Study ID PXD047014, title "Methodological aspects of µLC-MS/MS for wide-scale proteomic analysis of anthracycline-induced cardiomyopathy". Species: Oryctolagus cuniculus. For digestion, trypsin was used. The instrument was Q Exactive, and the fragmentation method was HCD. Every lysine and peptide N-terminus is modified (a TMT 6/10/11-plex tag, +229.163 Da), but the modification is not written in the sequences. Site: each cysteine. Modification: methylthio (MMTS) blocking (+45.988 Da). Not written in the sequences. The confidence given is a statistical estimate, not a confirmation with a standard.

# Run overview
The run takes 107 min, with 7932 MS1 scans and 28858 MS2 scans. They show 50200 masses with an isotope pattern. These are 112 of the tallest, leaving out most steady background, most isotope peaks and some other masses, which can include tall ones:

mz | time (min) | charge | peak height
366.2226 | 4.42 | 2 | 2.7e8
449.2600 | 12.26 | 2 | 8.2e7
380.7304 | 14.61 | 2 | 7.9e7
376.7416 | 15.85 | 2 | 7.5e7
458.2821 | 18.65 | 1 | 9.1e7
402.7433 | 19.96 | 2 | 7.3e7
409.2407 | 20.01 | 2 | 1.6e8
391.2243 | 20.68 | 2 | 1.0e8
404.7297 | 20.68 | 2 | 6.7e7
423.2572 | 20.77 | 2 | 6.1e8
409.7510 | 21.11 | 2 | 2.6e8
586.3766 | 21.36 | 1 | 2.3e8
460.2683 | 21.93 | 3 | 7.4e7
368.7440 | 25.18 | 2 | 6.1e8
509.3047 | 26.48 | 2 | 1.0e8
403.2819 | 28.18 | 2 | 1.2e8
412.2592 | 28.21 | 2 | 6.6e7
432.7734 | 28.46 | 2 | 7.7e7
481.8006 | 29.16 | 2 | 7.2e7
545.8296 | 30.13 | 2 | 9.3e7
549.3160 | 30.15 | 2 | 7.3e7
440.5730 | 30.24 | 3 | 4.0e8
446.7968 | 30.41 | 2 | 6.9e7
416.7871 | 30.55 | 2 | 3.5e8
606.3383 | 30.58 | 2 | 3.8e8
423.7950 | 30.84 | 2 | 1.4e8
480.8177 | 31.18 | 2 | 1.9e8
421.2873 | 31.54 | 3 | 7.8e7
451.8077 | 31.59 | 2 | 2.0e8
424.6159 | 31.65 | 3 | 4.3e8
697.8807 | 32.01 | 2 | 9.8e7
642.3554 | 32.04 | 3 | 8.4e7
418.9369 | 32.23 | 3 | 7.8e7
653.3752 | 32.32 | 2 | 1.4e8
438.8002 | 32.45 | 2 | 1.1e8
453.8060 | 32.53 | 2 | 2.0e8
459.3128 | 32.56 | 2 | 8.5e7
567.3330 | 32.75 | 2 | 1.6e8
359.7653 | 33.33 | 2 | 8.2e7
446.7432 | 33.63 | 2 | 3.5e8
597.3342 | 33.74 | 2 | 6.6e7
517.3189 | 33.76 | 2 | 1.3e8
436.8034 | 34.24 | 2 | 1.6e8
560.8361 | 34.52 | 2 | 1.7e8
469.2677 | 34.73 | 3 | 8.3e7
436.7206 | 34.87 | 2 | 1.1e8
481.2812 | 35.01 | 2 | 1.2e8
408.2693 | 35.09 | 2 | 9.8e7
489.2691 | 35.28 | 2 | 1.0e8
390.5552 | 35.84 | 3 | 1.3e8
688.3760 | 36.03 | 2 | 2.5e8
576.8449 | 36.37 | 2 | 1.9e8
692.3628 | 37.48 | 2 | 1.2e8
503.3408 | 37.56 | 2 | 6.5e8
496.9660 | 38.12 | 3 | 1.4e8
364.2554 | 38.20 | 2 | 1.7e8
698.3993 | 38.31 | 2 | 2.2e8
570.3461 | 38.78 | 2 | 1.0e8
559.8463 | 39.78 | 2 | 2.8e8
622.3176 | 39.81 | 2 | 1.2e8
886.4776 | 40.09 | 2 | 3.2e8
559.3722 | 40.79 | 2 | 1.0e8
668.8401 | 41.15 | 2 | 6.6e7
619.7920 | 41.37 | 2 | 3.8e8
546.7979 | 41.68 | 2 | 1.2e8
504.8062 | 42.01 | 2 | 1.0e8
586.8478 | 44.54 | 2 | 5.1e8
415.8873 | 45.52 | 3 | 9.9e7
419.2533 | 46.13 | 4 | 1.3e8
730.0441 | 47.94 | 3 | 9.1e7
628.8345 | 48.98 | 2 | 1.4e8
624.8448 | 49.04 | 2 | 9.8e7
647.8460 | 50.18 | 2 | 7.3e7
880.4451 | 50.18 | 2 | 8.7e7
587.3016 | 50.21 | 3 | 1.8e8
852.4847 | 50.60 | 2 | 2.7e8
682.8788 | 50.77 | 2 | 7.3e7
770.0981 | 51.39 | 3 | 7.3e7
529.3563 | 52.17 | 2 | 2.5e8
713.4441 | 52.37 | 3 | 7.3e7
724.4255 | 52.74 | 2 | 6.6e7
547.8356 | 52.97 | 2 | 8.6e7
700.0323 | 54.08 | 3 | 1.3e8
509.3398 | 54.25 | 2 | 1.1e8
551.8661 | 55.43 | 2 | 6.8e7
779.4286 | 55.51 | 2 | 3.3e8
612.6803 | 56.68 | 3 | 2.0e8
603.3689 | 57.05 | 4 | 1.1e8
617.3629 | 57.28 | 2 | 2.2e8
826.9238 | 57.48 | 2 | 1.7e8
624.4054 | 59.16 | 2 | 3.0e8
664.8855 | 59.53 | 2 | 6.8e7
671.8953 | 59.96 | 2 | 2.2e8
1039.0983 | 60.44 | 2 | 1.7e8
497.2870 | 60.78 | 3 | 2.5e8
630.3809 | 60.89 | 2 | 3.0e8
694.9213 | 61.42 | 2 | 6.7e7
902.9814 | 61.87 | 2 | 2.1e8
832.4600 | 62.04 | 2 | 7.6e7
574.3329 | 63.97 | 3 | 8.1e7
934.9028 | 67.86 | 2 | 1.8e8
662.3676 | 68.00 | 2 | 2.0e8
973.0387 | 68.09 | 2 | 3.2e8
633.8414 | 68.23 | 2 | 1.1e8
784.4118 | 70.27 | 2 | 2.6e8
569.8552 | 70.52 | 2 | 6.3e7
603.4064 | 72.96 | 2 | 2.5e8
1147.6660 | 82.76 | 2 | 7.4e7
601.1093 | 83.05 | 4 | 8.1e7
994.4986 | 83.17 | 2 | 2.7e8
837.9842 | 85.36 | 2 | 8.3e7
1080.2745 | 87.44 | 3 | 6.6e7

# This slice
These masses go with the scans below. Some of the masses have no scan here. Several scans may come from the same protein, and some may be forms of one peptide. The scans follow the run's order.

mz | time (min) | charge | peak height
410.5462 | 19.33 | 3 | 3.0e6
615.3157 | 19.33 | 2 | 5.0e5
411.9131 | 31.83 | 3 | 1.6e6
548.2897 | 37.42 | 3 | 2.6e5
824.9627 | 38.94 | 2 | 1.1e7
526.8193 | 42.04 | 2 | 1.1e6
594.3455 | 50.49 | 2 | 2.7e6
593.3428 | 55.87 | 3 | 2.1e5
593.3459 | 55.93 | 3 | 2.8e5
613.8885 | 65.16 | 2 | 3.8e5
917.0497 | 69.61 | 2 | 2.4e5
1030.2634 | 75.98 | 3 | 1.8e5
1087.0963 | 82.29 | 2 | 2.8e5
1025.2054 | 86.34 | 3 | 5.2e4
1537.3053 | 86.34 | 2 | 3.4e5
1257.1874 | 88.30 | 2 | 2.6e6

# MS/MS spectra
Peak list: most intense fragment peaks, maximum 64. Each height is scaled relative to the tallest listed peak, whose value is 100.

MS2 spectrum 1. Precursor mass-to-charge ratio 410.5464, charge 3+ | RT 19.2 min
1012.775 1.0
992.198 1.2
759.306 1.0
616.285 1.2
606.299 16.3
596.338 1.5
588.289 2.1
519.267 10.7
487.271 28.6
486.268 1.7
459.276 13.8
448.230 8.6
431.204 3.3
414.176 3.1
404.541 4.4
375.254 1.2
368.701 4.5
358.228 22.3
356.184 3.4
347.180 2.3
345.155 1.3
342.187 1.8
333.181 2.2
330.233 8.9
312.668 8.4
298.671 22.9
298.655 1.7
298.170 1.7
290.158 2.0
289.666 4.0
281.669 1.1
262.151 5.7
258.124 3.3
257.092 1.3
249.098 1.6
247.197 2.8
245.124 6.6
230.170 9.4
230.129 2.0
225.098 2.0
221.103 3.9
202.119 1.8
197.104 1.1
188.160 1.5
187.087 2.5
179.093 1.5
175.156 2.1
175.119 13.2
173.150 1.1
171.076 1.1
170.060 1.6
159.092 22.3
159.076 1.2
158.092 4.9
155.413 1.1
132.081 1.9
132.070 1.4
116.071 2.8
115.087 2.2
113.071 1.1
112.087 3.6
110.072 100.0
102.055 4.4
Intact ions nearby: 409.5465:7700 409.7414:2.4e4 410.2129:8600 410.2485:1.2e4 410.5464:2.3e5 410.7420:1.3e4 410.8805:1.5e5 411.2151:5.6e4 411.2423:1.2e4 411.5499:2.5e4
Peptide matches:
- QEHSAWSR (99%)
From: Alpha-1-B glycoprotein (A1BG, G1SYM4)
Fragment ions: 102.055 is imm(E); 110.072 is imm(H); 112.087 is imm(R-NH3); 158.092 is y1-NH3; 159.076 is int SA; 159.092 is imm(W); 175.119 is y1; 197.104 is int HS-CO; 225.098 is int HS; 230.129 is int AW-CO; 230.170 is whole tag; 245.124 is y2-NH3; 258.124 is int AW; 262.151 is y2; 312.668 is b3²⁺; 330.233 is a1; 345.155 is int SAW; 347.180 is b4-H2O²⁺; 356.184 is b4²⁺; 358.228 is b1; 404.541 is parent-H2O³⁺; 431.204 is y3-NH3; 448.230 is y3; 459.276 is a2; 487.271 is b2; 519.267 is y4; 588.289 is y5-H2O; 596.338 is a3; 606.299 is y5

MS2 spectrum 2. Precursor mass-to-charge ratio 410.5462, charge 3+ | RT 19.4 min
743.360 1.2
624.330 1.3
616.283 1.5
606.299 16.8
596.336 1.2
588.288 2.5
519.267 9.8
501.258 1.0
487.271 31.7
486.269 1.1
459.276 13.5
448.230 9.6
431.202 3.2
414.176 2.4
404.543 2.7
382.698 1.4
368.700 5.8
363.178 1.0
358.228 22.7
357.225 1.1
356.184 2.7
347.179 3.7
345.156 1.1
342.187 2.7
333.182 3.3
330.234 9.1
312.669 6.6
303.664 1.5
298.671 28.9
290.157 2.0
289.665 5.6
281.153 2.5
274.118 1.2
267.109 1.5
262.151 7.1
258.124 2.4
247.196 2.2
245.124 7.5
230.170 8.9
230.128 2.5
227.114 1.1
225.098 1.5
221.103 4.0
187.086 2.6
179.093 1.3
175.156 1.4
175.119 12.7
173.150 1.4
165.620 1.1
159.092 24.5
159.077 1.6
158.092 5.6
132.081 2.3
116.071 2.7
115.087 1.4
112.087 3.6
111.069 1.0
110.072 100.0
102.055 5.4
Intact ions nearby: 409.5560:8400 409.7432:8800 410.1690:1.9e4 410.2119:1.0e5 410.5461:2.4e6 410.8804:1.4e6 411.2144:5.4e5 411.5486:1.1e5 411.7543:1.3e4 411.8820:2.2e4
Same precursor as scan 1 and at about the same time. Recurring here: scan 1's b2, b3²⁺, b4²⁺, y1, y2, y3, y4 and y5.
Peptide matches:
- QEHSAWSR (99%)
From: Alpha-1-B glycoprotein (A1BG, G1SYM4)
Fragment ions: 102.055 is imm(E); 110.072 is imm(H); 112.087 is imm(R-NH3); 158.092 is y1-NH3; 159.077 is int SA; 159.092 is imm(W); 175.119 is y1; 225.098 is int HS; 230.128 is int AW-CO; 230.170 is whole tag; 245.124 is y2-NH3; 258.124 is int AW; 262.151 is y2; 267.109 is int EH; 274.118 is int WS; 303.664 is b3-H2O²⁺; 312.669 is b3²⁺; 330.234 is a1; 345.156 is int SAW; 347.179 is b4-H2O²⁺; 356.184 is b4²⁺; 358.228 is b1; 363.178 is y6-H2O²⁺; 382.698 is b5-H2O²⁺; 404.543 is parent-H2O³⁺; 431.202 is y3-NH3; 448.230 is y3; 459.276 is a2; 487.271 is b2; 501.258 is y4-H2O; 519.267 is y4; 588.288 is y5-H2O; 596.336 is a3; 606.299 is y5; 624.330 is b3; 743.360 is y6

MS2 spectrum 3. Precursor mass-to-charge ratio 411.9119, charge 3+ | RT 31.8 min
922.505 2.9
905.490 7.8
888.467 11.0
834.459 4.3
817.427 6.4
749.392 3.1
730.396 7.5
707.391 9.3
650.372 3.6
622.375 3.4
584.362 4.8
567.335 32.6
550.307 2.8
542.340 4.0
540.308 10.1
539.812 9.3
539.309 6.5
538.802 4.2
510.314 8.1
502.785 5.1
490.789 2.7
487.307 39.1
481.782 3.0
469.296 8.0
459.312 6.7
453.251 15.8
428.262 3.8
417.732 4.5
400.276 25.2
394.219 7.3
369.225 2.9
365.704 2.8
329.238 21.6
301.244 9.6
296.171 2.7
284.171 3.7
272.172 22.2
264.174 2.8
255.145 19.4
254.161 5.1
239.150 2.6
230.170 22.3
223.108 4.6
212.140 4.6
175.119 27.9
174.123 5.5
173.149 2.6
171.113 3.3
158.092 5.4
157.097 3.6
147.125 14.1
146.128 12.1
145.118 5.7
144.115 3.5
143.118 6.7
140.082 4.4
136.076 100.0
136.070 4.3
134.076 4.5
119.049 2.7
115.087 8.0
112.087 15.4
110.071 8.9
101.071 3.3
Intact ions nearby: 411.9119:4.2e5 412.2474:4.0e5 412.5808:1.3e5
Peptide matches:
- VASYGVRPR (90%)
From: Complement factor B (CFB, G1SS69)
Fragment ions: 112.087 is imm(R-NH3); 136.076 is imm(Y); 157.097 is int GV; 158.092 is y1-NH3; 175.119 is y1; 230.170 is whole tag; 254.161 is y2-H2O; 255.145 is y2-NH3; 264.174 is y4²⁺; 272.172 is y2; 284.171 is y5-NH3²⁺; 301.244 is a1; 329.238 is b1; 365.704 is y6-NH3²⁺; 400.276 is b2; 417.732 is y7²⁺; 453.251 is y8²⁺; 459.312 is a3; 469.296 is b3-H2O; 481.782 is b7²⁺; 487.307 is b3; 510.314 is y4-NH3; 567.335 is y5-NH3; 584.362 is y5; 622.375 is a4; 650.372 is b4; 707.391 is b5; 730.396 is y6-NH3; 817.427 is y7-NH3; 834.459 is y7; 888.467 is y8-NH3; 905.490 is y8

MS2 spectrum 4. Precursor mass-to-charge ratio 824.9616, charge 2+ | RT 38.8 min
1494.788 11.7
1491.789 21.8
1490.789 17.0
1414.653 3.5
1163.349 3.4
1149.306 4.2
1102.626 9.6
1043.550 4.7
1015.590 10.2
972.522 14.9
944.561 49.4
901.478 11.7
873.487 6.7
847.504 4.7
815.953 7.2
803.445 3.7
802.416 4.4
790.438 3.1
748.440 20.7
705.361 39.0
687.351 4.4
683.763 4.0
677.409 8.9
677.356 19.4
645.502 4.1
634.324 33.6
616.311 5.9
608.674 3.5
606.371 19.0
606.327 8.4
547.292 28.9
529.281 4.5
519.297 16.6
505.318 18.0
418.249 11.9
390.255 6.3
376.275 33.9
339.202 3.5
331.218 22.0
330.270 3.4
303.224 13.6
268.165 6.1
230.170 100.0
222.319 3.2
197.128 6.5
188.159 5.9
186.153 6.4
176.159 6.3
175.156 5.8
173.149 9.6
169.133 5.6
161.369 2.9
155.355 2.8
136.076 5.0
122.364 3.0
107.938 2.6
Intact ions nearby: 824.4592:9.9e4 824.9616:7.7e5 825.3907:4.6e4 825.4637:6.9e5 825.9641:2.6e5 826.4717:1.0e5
Peptide matches:
- TSESAPVAATEK (99%)
From: NADH dehydrogenase [ubiquinone] 1 alpha subcomplex subunit 7 (NDUFA7, G1SXD6)
Fragment ions: 169.133 is int PV-CO; 197.128 is int PV; 230.170 is whole tag; 268.165 is int APV; 303.224 is a1; 331.218 is b1; 339.202 is int APVA; 376.275 is y1; 390.255 is a2; 418.249 is b2; 505.318 is y2; 519.297 is a3; 529.281 is b3-H2O; 547.292 is b3; 606.327 is a4; 606.371 is y3; 616.311 is b4-H2O; 634.324 is b4; 677.409 is y4; 687.351 is b5-H2O; 705.361 is b5; 748.440 is y5; 802.416 is b6; 815.953 is parent-H2O²⁺; 847.504 is y6; 873.487 is a7; 901.478 is b7; 944.561 is y7; 972.522 is b8; 1015.590 is y8; 1043.550 is b9; 1102.626 is y9

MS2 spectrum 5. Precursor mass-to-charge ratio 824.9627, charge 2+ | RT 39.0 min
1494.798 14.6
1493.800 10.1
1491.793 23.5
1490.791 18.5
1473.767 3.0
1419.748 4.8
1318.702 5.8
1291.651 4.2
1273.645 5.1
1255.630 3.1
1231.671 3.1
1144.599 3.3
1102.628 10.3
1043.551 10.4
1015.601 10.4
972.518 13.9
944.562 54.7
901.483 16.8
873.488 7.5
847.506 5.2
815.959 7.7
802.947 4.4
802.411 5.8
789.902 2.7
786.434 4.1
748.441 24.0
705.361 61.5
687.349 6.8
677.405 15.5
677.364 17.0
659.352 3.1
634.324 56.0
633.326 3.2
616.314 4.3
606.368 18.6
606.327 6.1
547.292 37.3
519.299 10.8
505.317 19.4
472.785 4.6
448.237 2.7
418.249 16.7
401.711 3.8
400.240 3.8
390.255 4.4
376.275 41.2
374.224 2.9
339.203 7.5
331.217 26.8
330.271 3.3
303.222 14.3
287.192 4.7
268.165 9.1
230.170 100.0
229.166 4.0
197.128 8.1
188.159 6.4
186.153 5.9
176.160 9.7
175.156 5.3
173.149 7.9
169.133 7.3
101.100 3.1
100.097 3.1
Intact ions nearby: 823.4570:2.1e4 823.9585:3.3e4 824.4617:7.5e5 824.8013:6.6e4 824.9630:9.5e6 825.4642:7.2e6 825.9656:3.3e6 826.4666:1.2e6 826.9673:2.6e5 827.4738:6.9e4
The same precursor as scan 4 and at about the same time. Recurring here: that scan's y2, y3, y4, y5, y6, y7, y8 and y9.
Peptide matches:
- TSESAPVAATEK (99%)
From: NADH dehydrogenase [ubiquinone] 1 alpha subcomplex subunit 7 (NDUFA7, G1SXD6)
Fragment ions: 169.133 is int PV-CO; 197.128 is int PV; 230.170 is whole tag; 268.165 is int APV; 303.222 is a1; 331.217 is b1; 339.203 is int APVA; 376.275 is y1; 390.255 is a2; 400.240 is b2-H2O; 418.249 is b2; 472.785 is y7²⁺; 505.317 is y2; 519.299 is a3; 547.292 is b3; 606.327 is a4; 606.368 is y3; 616.314 is b4-H2O; 634.324 is b4; 677.364 is a5; 677.405 is y4; 687.349 is b5-H2O; 705.361 is b5; 748.441 is y5; 802.411 is b6; 815.959 is parent-H2O²⁺; 847.506 is y6; 873.488 is a7; 901.483 is b7; 944.562 is y7; 972.518 is b8; 1015.601 is y8; 1043.551 is b9; 1102.628 is y9; 1144.599 is b10; 1231.671 is y10; 1255.630 is b11-H2O; 1273.645 is b11; 1318.702 is y11

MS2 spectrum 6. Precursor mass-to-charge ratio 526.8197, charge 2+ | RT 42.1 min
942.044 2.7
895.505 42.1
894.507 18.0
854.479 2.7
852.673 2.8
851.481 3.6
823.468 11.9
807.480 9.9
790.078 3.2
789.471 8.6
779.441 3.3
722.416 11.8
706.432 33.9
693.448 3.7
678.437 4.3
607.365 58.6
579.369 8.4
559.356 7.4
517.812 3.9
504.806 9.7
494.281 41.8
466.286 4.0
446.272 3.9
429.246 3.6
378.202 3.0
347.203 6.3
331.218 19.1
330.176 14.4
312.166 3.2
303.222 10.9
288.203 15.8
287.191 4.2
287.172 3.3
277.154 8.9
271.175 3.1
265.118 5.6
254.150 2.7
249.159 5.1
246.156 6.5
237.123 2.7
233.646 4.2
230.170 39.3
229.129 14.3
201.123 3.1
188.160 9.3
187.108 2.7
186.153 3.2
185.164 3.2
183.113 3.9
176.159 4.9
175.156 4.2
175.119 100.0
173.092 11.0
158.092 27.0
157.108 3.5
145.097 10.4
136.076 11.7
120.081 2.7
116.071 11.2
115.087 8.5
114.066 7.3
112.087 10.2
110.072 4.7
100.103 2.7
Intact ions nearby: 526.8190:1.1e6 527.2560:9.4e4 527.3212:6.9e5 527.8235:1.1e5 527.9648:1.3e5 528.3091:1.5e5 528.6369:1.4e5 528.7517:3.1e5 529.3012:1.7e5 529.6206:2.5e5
Peptide matches:
- TYLVTAR (99%)
From: 5'-nucleotidase, cytosolic IB (NT5C1B, U3KMI7)
Fragment ions: 112.087 is imm(R-NH3); 136.076 is imm(Y); 145.097 is int TA-CO; 157.108 is y1-H2O; 158.092 is y1-NH3; 173.092 is int TA; 175.119 is y1; 183.113 is int VT-H2O; 201.123 is int VT; 229.129 is y2-NH3; 230.170 is whole tag; 246.156 is y2; 249.159 is int YL-CO; 271.175 is y5-H2O²⁺; 277.154 is int YL; 303.222 is a1; 330.176 is y3-NH3; 331.218 is b1; 347.203 is y3; 429.246 is y4-NH3; 446.272 is y4; 466.286 is a2; 494.281 is b2; 517.812 is parent-H2O²⁺; 559.356 is y5; 579.369 is a3; 607.365 is b3; 678.437 is a4; 706.432 is b4; 722.416 is y6; 789.471 is b5-H2O; 807.480 is b5

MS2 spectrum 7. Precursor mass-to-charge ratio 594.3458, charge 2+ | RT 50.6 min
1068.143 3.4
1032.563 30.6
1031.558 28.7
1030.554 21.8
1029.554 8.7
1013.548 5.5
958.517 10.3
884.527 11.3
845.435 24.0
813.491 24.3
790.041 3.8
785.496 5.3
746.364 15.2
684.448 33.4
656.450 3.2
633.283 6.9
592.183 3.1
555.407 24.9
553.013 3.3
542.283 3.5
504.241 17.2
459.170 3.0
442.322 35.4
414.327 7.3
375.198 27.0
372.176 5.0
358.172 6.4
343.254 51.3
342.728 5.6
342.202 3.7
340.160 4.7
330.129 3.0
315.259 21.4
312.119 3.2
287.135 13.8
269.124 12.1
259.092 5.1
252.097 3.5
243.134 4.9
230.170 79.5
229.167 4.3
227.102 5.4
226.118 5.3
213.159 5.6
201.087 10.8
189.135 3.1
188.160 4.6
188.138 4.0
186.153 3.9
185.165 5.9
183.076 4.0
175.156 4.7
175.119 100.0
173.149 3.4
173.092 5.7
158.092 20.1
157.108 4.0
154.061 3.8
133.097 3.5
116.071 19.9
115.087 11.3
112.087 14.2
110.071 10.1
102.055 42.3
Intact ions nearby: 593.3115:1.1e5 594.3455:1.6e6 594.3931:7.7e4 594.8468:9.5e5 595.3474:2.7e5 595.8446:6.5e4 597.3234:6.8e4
Peptide matches:
- LVIEEAER (99%)
From: T-complex protein 1 subunit delta (CCT4, A0A5F9C3D7)
Fragment ions: 102.055 is imm(E); 112.087 is imm(R-NH3); 157.108 is y1-H2O; 158.092 is y1-NH3; 173.092 is int EA-CO; 175.119 is y1; 183.076 is int EA-H2O; 185.165 is int VI-CO; 201.087 is int EA; 213.159 is int VI; 230.170 is whole tag; 243.134 is int IE; 259.092 is int EE; 287.135 is y2-NH3; 312.119 is int EEA-H2O; 315.259 is a1; 330.129 is int EEA; 342.202 is int VIE; 343.254 is b1; 358.172 is y3-NH3; 372.176 is int IEE; 375.198 is y3; 414.327 is a2; 442.322 is b2; 459.170 is int EEAE; 504.241 is y4; 555.407 is b3; 633.283 is y5; 656.450 is a4; 684.448 is b4; 746.364 is y6; 785.496 is a5; 813.491 is b5; 845.435 is y7; 884.527 is b6

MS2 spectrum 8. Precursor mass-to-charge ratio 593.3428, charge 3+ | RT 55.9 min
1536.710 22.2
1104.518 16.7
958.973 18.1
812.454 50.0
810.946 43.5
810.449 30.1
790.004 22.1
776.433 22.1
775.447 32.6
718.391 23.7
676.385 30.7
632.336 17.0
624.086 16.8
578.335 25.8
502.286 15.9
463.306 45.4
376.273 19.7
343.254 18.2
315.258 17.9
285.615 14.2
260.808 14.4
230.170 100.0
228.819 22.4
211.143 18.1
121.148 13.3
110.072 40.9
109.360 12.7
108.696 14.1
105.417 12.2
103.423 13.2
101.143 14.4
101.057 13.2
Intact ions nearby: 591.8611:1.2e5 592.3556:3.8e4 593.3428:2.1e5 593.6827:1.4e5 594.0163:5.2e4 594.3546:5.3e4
Peptide matches:
- LFGEVARPTDSK (90%)
From: Small ribosomal subunit protein mS33 (A0A5F9C961)
Fragment ions: 230.170 is whole tag; 315.258 is a1; 343.254 is b1; 376.273 is y1; 463.306 is y2; 502.286 is y7²⁺; 578.335 is y3; 676.385 is b4; 718.391 is y11²⁺; 775.447 is b5; 776.433 is y5

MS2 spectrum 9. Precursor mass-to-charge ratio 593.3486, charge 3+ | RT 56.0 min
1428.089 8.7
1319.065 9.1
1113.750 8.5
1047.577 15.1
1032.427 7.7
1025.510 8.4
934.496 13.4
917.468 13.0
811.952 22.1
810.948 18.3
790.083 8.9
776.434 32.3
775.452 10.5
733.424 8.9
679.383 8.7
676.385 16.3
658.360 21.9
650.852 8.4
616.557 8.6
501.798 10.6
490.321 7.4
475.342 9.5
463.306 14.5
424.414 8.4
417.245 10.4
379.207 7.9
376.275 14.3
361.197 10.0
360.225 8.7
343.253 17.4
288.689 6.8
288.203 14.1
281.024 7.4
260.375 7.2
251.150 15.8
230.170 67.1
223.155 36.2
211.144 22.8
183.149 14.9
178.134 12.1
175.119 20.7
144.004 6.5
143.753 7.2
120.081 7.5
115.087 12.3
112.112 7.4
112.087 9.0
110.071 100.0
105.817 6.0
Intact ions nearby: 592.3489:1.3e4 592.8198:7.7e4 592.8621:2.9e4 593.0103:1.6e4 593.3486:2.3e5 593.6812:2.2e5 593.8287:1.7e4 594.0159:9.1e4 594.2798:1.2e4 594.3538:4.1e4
Same precursor as scan 8 and at about the same time. Recurring here: scan 8's b1, b4, b5, y1, y2 and y5.
Peptide matches:
- LFGEVARPTDSK (99%)
From: Small ribosomal subunit protein mS33 (A0A5F9C961)
Fragment ions: 112.087 is imm(R-NH3); 120.081 is imm(F); 230.170 is whole tag; 343.253 is b1; 376.275 is y1; 463.306 is y2; 490.321 is b2; 501.798 is b7²⁺; 658.360 is b10²⁺; 676.385 is b4; 679.383 is y4; 775.452 is b5; 776.434 is y5

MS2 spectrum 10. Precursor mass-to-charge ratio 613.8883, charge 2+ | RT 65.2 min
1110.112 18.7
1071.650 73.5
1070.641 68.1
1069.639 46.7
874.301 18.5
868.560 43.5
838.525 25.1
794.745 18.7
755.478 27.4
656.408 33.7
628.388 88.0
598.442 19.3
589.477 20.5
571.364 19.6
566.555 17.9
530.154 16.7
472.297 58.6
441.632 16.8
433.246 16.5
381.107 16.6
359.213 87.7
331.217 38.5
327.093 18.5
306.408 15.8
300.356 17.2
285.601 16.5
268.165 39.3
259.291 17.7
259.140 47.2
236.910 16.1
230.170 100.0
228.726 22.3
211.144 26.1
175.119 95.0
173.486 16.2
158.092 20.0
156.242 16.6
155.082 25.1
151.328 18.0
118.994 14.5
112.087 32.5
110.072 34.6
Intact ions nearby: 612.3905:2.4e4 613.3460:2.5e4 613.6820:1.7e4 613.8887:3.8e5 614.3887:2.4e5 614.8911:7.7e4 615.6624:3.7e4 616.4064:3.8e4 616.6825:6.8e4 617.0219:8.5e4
Peptide matches:
- ELVGPLLTR (99%)
From: Apolipoprotein C-IV (APOC4, P55057)
Fragment ions: 112.087 is imm(R-NH3); 155.082 is int GP; 158.092 is y1-NH3; 175.119 is y1; 211.144 is int PL; 230.170 is whole tag; 259.140 is y2-NH3; 268.165 is int GPL; 331.217 is a1; 359.213 is b1; 472.297 is b2; 571.364 is b3; 628.388 is b4; 656.408 is y6; 755.478 is y7; 838.525 is b6; 868.560 is y8

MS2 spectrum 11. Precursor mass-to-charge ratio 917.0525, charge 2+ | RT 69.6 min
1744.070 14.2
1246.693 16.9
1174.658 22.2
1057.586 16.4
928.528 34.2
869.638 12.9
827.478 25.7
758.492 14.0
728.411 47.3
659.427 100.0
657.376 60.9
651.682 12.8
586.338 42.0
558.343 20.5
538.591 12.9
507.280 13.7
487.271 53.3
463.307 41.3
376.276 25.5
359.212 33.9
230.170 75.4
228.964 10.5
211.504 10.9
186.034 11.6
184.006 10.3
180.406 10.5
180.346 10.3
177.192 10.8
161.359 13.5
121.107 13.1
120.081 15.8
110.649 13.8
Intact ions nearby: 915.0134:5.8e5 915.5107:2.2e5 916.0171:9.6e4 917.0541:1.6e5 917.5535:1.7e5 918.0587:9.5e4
Peptide matches:
- EQVAAVTFVPVSK (99%)
From: Selenocysteine lyase (SCLY, G1SIA4)
Fragment ions: 120.081 is imm(F); 230.170 is whole tag; 359.212 is b1; 376.276 is y1; 463.307 is y2; 487.271 is b2; 558.343 is a3; 586.338 is b3; 657.376 is b4; 659.427 is y4; 728.411 is b5; 758.492 is y5; 827.478 is b6; 928.528 is b7; 1057.586 is b8-H2O; 1174.658 is b9

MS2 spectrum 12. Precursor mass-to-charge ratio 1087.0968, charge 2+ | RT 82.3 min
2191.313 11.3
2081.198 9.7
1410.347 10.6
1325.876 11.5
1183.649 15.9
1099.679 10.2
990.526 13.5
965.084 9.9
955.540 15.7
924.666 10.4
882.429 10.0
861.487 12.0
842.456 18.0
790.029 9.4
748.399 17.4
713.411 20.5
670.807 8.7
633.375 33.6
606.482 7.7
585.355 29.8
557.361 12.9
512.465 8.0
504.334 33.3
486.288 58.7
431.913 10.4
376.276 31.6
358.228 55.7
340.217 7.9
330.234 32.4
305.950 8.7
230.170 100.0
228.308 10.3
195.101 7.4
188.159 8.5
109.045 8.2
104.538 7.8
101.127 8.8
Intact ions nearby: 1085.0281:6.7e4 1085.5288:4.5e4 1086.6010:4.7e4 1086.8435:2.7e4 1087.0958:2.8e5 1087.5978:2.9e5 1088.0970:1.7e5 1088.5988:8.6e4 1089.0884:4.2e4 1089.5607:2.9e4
Peptide matches:
- QQVQELLDELDEQK (99%)
From: Epidermal growth factor receptor substrate 15 (EPS15, G1SLH7)
Fragment ions: 230.170 is whole tag; 330.234 is a1; 358.228 is b1; 376.276 is y1; 486.288 is b2; 504.334 is y2; 557.361 is a3; 585.355 is b3; 633.375 is y3; 713.411 is b4; 748.399 is y4; 842.456 is b5; 861.487 is y5; 955.540 is b6; 990.526 is y6; 1183.649 is b8

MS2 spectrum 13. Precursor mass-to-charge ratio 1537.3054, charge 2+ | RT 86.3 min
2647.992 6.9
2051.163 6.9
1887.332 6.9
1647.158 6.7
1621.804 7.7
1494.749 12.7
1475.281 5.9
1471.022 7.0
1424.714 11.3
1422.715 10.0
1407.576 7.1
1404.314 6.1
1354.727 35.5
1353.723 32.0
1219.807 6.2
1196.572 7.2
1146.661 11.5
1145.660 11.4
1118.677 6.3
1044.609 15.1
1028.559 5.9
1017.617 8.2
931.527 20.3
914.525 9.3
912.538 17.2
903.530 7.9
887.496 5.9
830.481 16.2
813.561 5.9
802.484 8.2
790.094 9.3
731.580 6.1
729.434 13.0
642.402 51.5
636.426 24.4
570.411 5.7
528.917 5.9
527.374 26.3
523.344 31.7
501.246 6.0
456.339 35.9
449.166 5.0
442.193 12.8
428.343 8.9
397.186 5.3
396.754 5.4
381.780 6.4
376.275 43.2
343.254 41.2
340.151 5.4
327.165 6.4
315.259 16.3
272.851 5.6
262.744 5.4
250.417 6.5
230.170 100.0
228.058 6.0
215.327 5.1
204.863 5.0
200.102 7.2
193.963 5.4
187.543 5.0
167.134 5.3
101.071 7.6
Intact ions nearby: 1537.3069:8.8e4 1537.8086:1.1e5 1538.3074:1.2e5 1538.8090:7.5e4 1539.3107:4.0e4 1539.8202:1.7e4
Peptide matches:
- LLADSTTLTCQAQVPTQDFELFK (99%)
From: Alpha-1-B glycoprotein (A1BG, G1SYM4)
Fragment ions: 101.071 is imm(Q); 200.102 is int QA; 230.170 is whole tag; 315.259 is a1; 327.165 is int PTQ; 343.254 is b1; 376.275 is y1; 428.343 is a2; 442.193 is int PTQD; 456.339 is b2; 523.344 is y2; 527.374 is b3; 636.426 is y3; 642.402 is b4; 729.434 is b5; 802.484 is a6; 830.481 is b6; 903.530 is a7; 912.538 is y5; 931.527 is b7; 1044.609 is b8; 1145.660 is b9; 1146.661 is b9+i; 1353.723 is y9; 1354.727 is y9+i; 1422.715 is b11; 1621.804 is b13

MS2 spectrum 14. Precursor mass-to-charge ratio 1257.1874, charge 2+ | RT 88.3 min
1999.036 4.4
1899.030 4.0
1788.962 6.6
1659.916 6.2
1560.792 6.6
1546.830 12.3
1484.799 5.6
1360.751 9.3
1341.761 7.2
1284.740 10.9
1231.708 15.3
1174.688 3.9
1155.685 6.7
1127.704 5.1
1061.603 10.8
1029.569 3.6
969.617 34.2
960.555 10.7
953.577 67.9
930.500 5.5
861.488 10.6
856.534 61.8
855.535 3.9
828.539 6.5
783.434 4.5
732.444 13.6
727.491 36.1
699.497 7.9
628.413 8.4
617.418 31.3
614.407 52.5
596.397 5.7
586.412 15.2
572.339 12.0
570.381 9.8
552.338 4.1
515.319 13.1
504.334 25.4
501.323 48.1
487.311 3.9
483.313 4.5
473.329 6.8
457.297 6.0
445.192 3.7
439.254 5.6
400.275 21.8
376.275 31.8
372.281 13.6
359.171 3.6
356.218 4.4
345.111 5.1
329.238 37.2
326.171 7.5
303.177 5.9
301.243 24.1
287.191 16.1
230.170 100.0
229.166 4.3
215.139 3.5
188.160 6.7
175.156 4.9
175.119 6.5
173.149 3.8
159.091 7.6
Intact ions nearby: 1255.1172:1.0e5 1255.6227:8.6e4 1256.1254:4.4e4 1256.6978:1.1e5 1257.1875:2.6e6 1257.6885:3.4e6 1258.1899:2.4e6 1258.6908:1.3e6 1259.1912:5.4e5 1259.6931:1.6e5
Peptide matches:
- VWGPGGFVSELSDPVELLVAGR (99%)
From: Alpha-1-B glycoprotein (A1BG, G1SYM4)
Fragment ions: 159.091 is imm(W); 175.119 is y1; 230.170 is whole tag; 301.243 is a1; 303.177 is y3; 326.171 is int PVE; 329.238 is b1; 356.218 is int ELL; 359.171 is int PGGF; 439.254 is int PVEL; 445.192 is int ELSD; 515.319 is b2; 552.338 is int PVELL; 572.339 is b3; 628.413 is y6; 783.434 is b6; 930.500 is b7; 953.577 is y9; 1029.569 is b8; 1484.799 is y14; 1560.792 is b13; 1999.036 is b17

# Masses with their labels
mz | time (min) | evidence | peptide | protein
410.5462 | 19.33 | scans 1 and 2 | QEHSAWSR | A1BG
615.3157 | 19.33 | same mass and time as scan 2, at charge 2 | QEHSAWSR | A1BG
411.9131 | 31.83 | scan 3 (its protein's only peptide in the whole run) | VASYGVRPR | CFB (rests on one peptide)
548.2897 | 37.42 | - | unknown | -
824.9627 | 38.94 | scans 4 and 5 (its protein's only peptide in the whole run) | TSESAPVAATEK | NDUFA7 (rests on one peptide)
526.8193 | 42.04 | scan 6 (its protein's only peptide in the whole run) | TYLVTAR | NT5C1B (rests on one peptide)
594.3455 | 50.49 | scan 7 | LVIEEAER | CCT4
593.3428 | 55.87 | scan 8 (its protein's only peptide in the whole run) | LFGEVARPTDSK | Small ribosomal subunit protein mS33 (A0A5F9C961) (rests on one peptide)
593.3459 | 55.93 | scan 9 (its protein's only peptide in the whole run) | LFGEVARPTDSK | Small ribosomal subunit protein mS33 (A0A5F9C961) (rests on one peptide)
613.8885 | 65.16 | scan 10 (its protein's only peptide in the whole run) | ELVGPLLTR | APOC4 (rests on one peptide)
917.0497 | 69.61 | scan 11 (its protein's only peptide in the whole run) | EQVAAVTFVPVSK | SCLY (rests on one peptide)
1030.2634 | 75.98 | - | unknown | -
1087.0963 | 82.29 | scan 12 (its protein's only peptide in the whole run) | QQVQELLDELDEQK | EPS15 (rests on one peptide)
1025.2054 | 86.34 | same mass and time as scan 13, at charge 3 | LLADSTTLTCQAQVPTQDFELFK | A1BG
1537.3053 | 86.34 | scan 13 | LLADSTTLTCQAQVPTQDFELFK | A1BG
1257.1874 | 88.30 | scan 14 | VWGPGGFVSELSDPVELLVAGR | A1BG

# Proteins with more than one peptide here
- Scans 1, 2, 13 and 14: 3 peptides of Alpha-1-B glycoprotein (A1BG, G1SYM4). These scans cover residues 55-77, 303-310 and 497-518 of its 518 residues.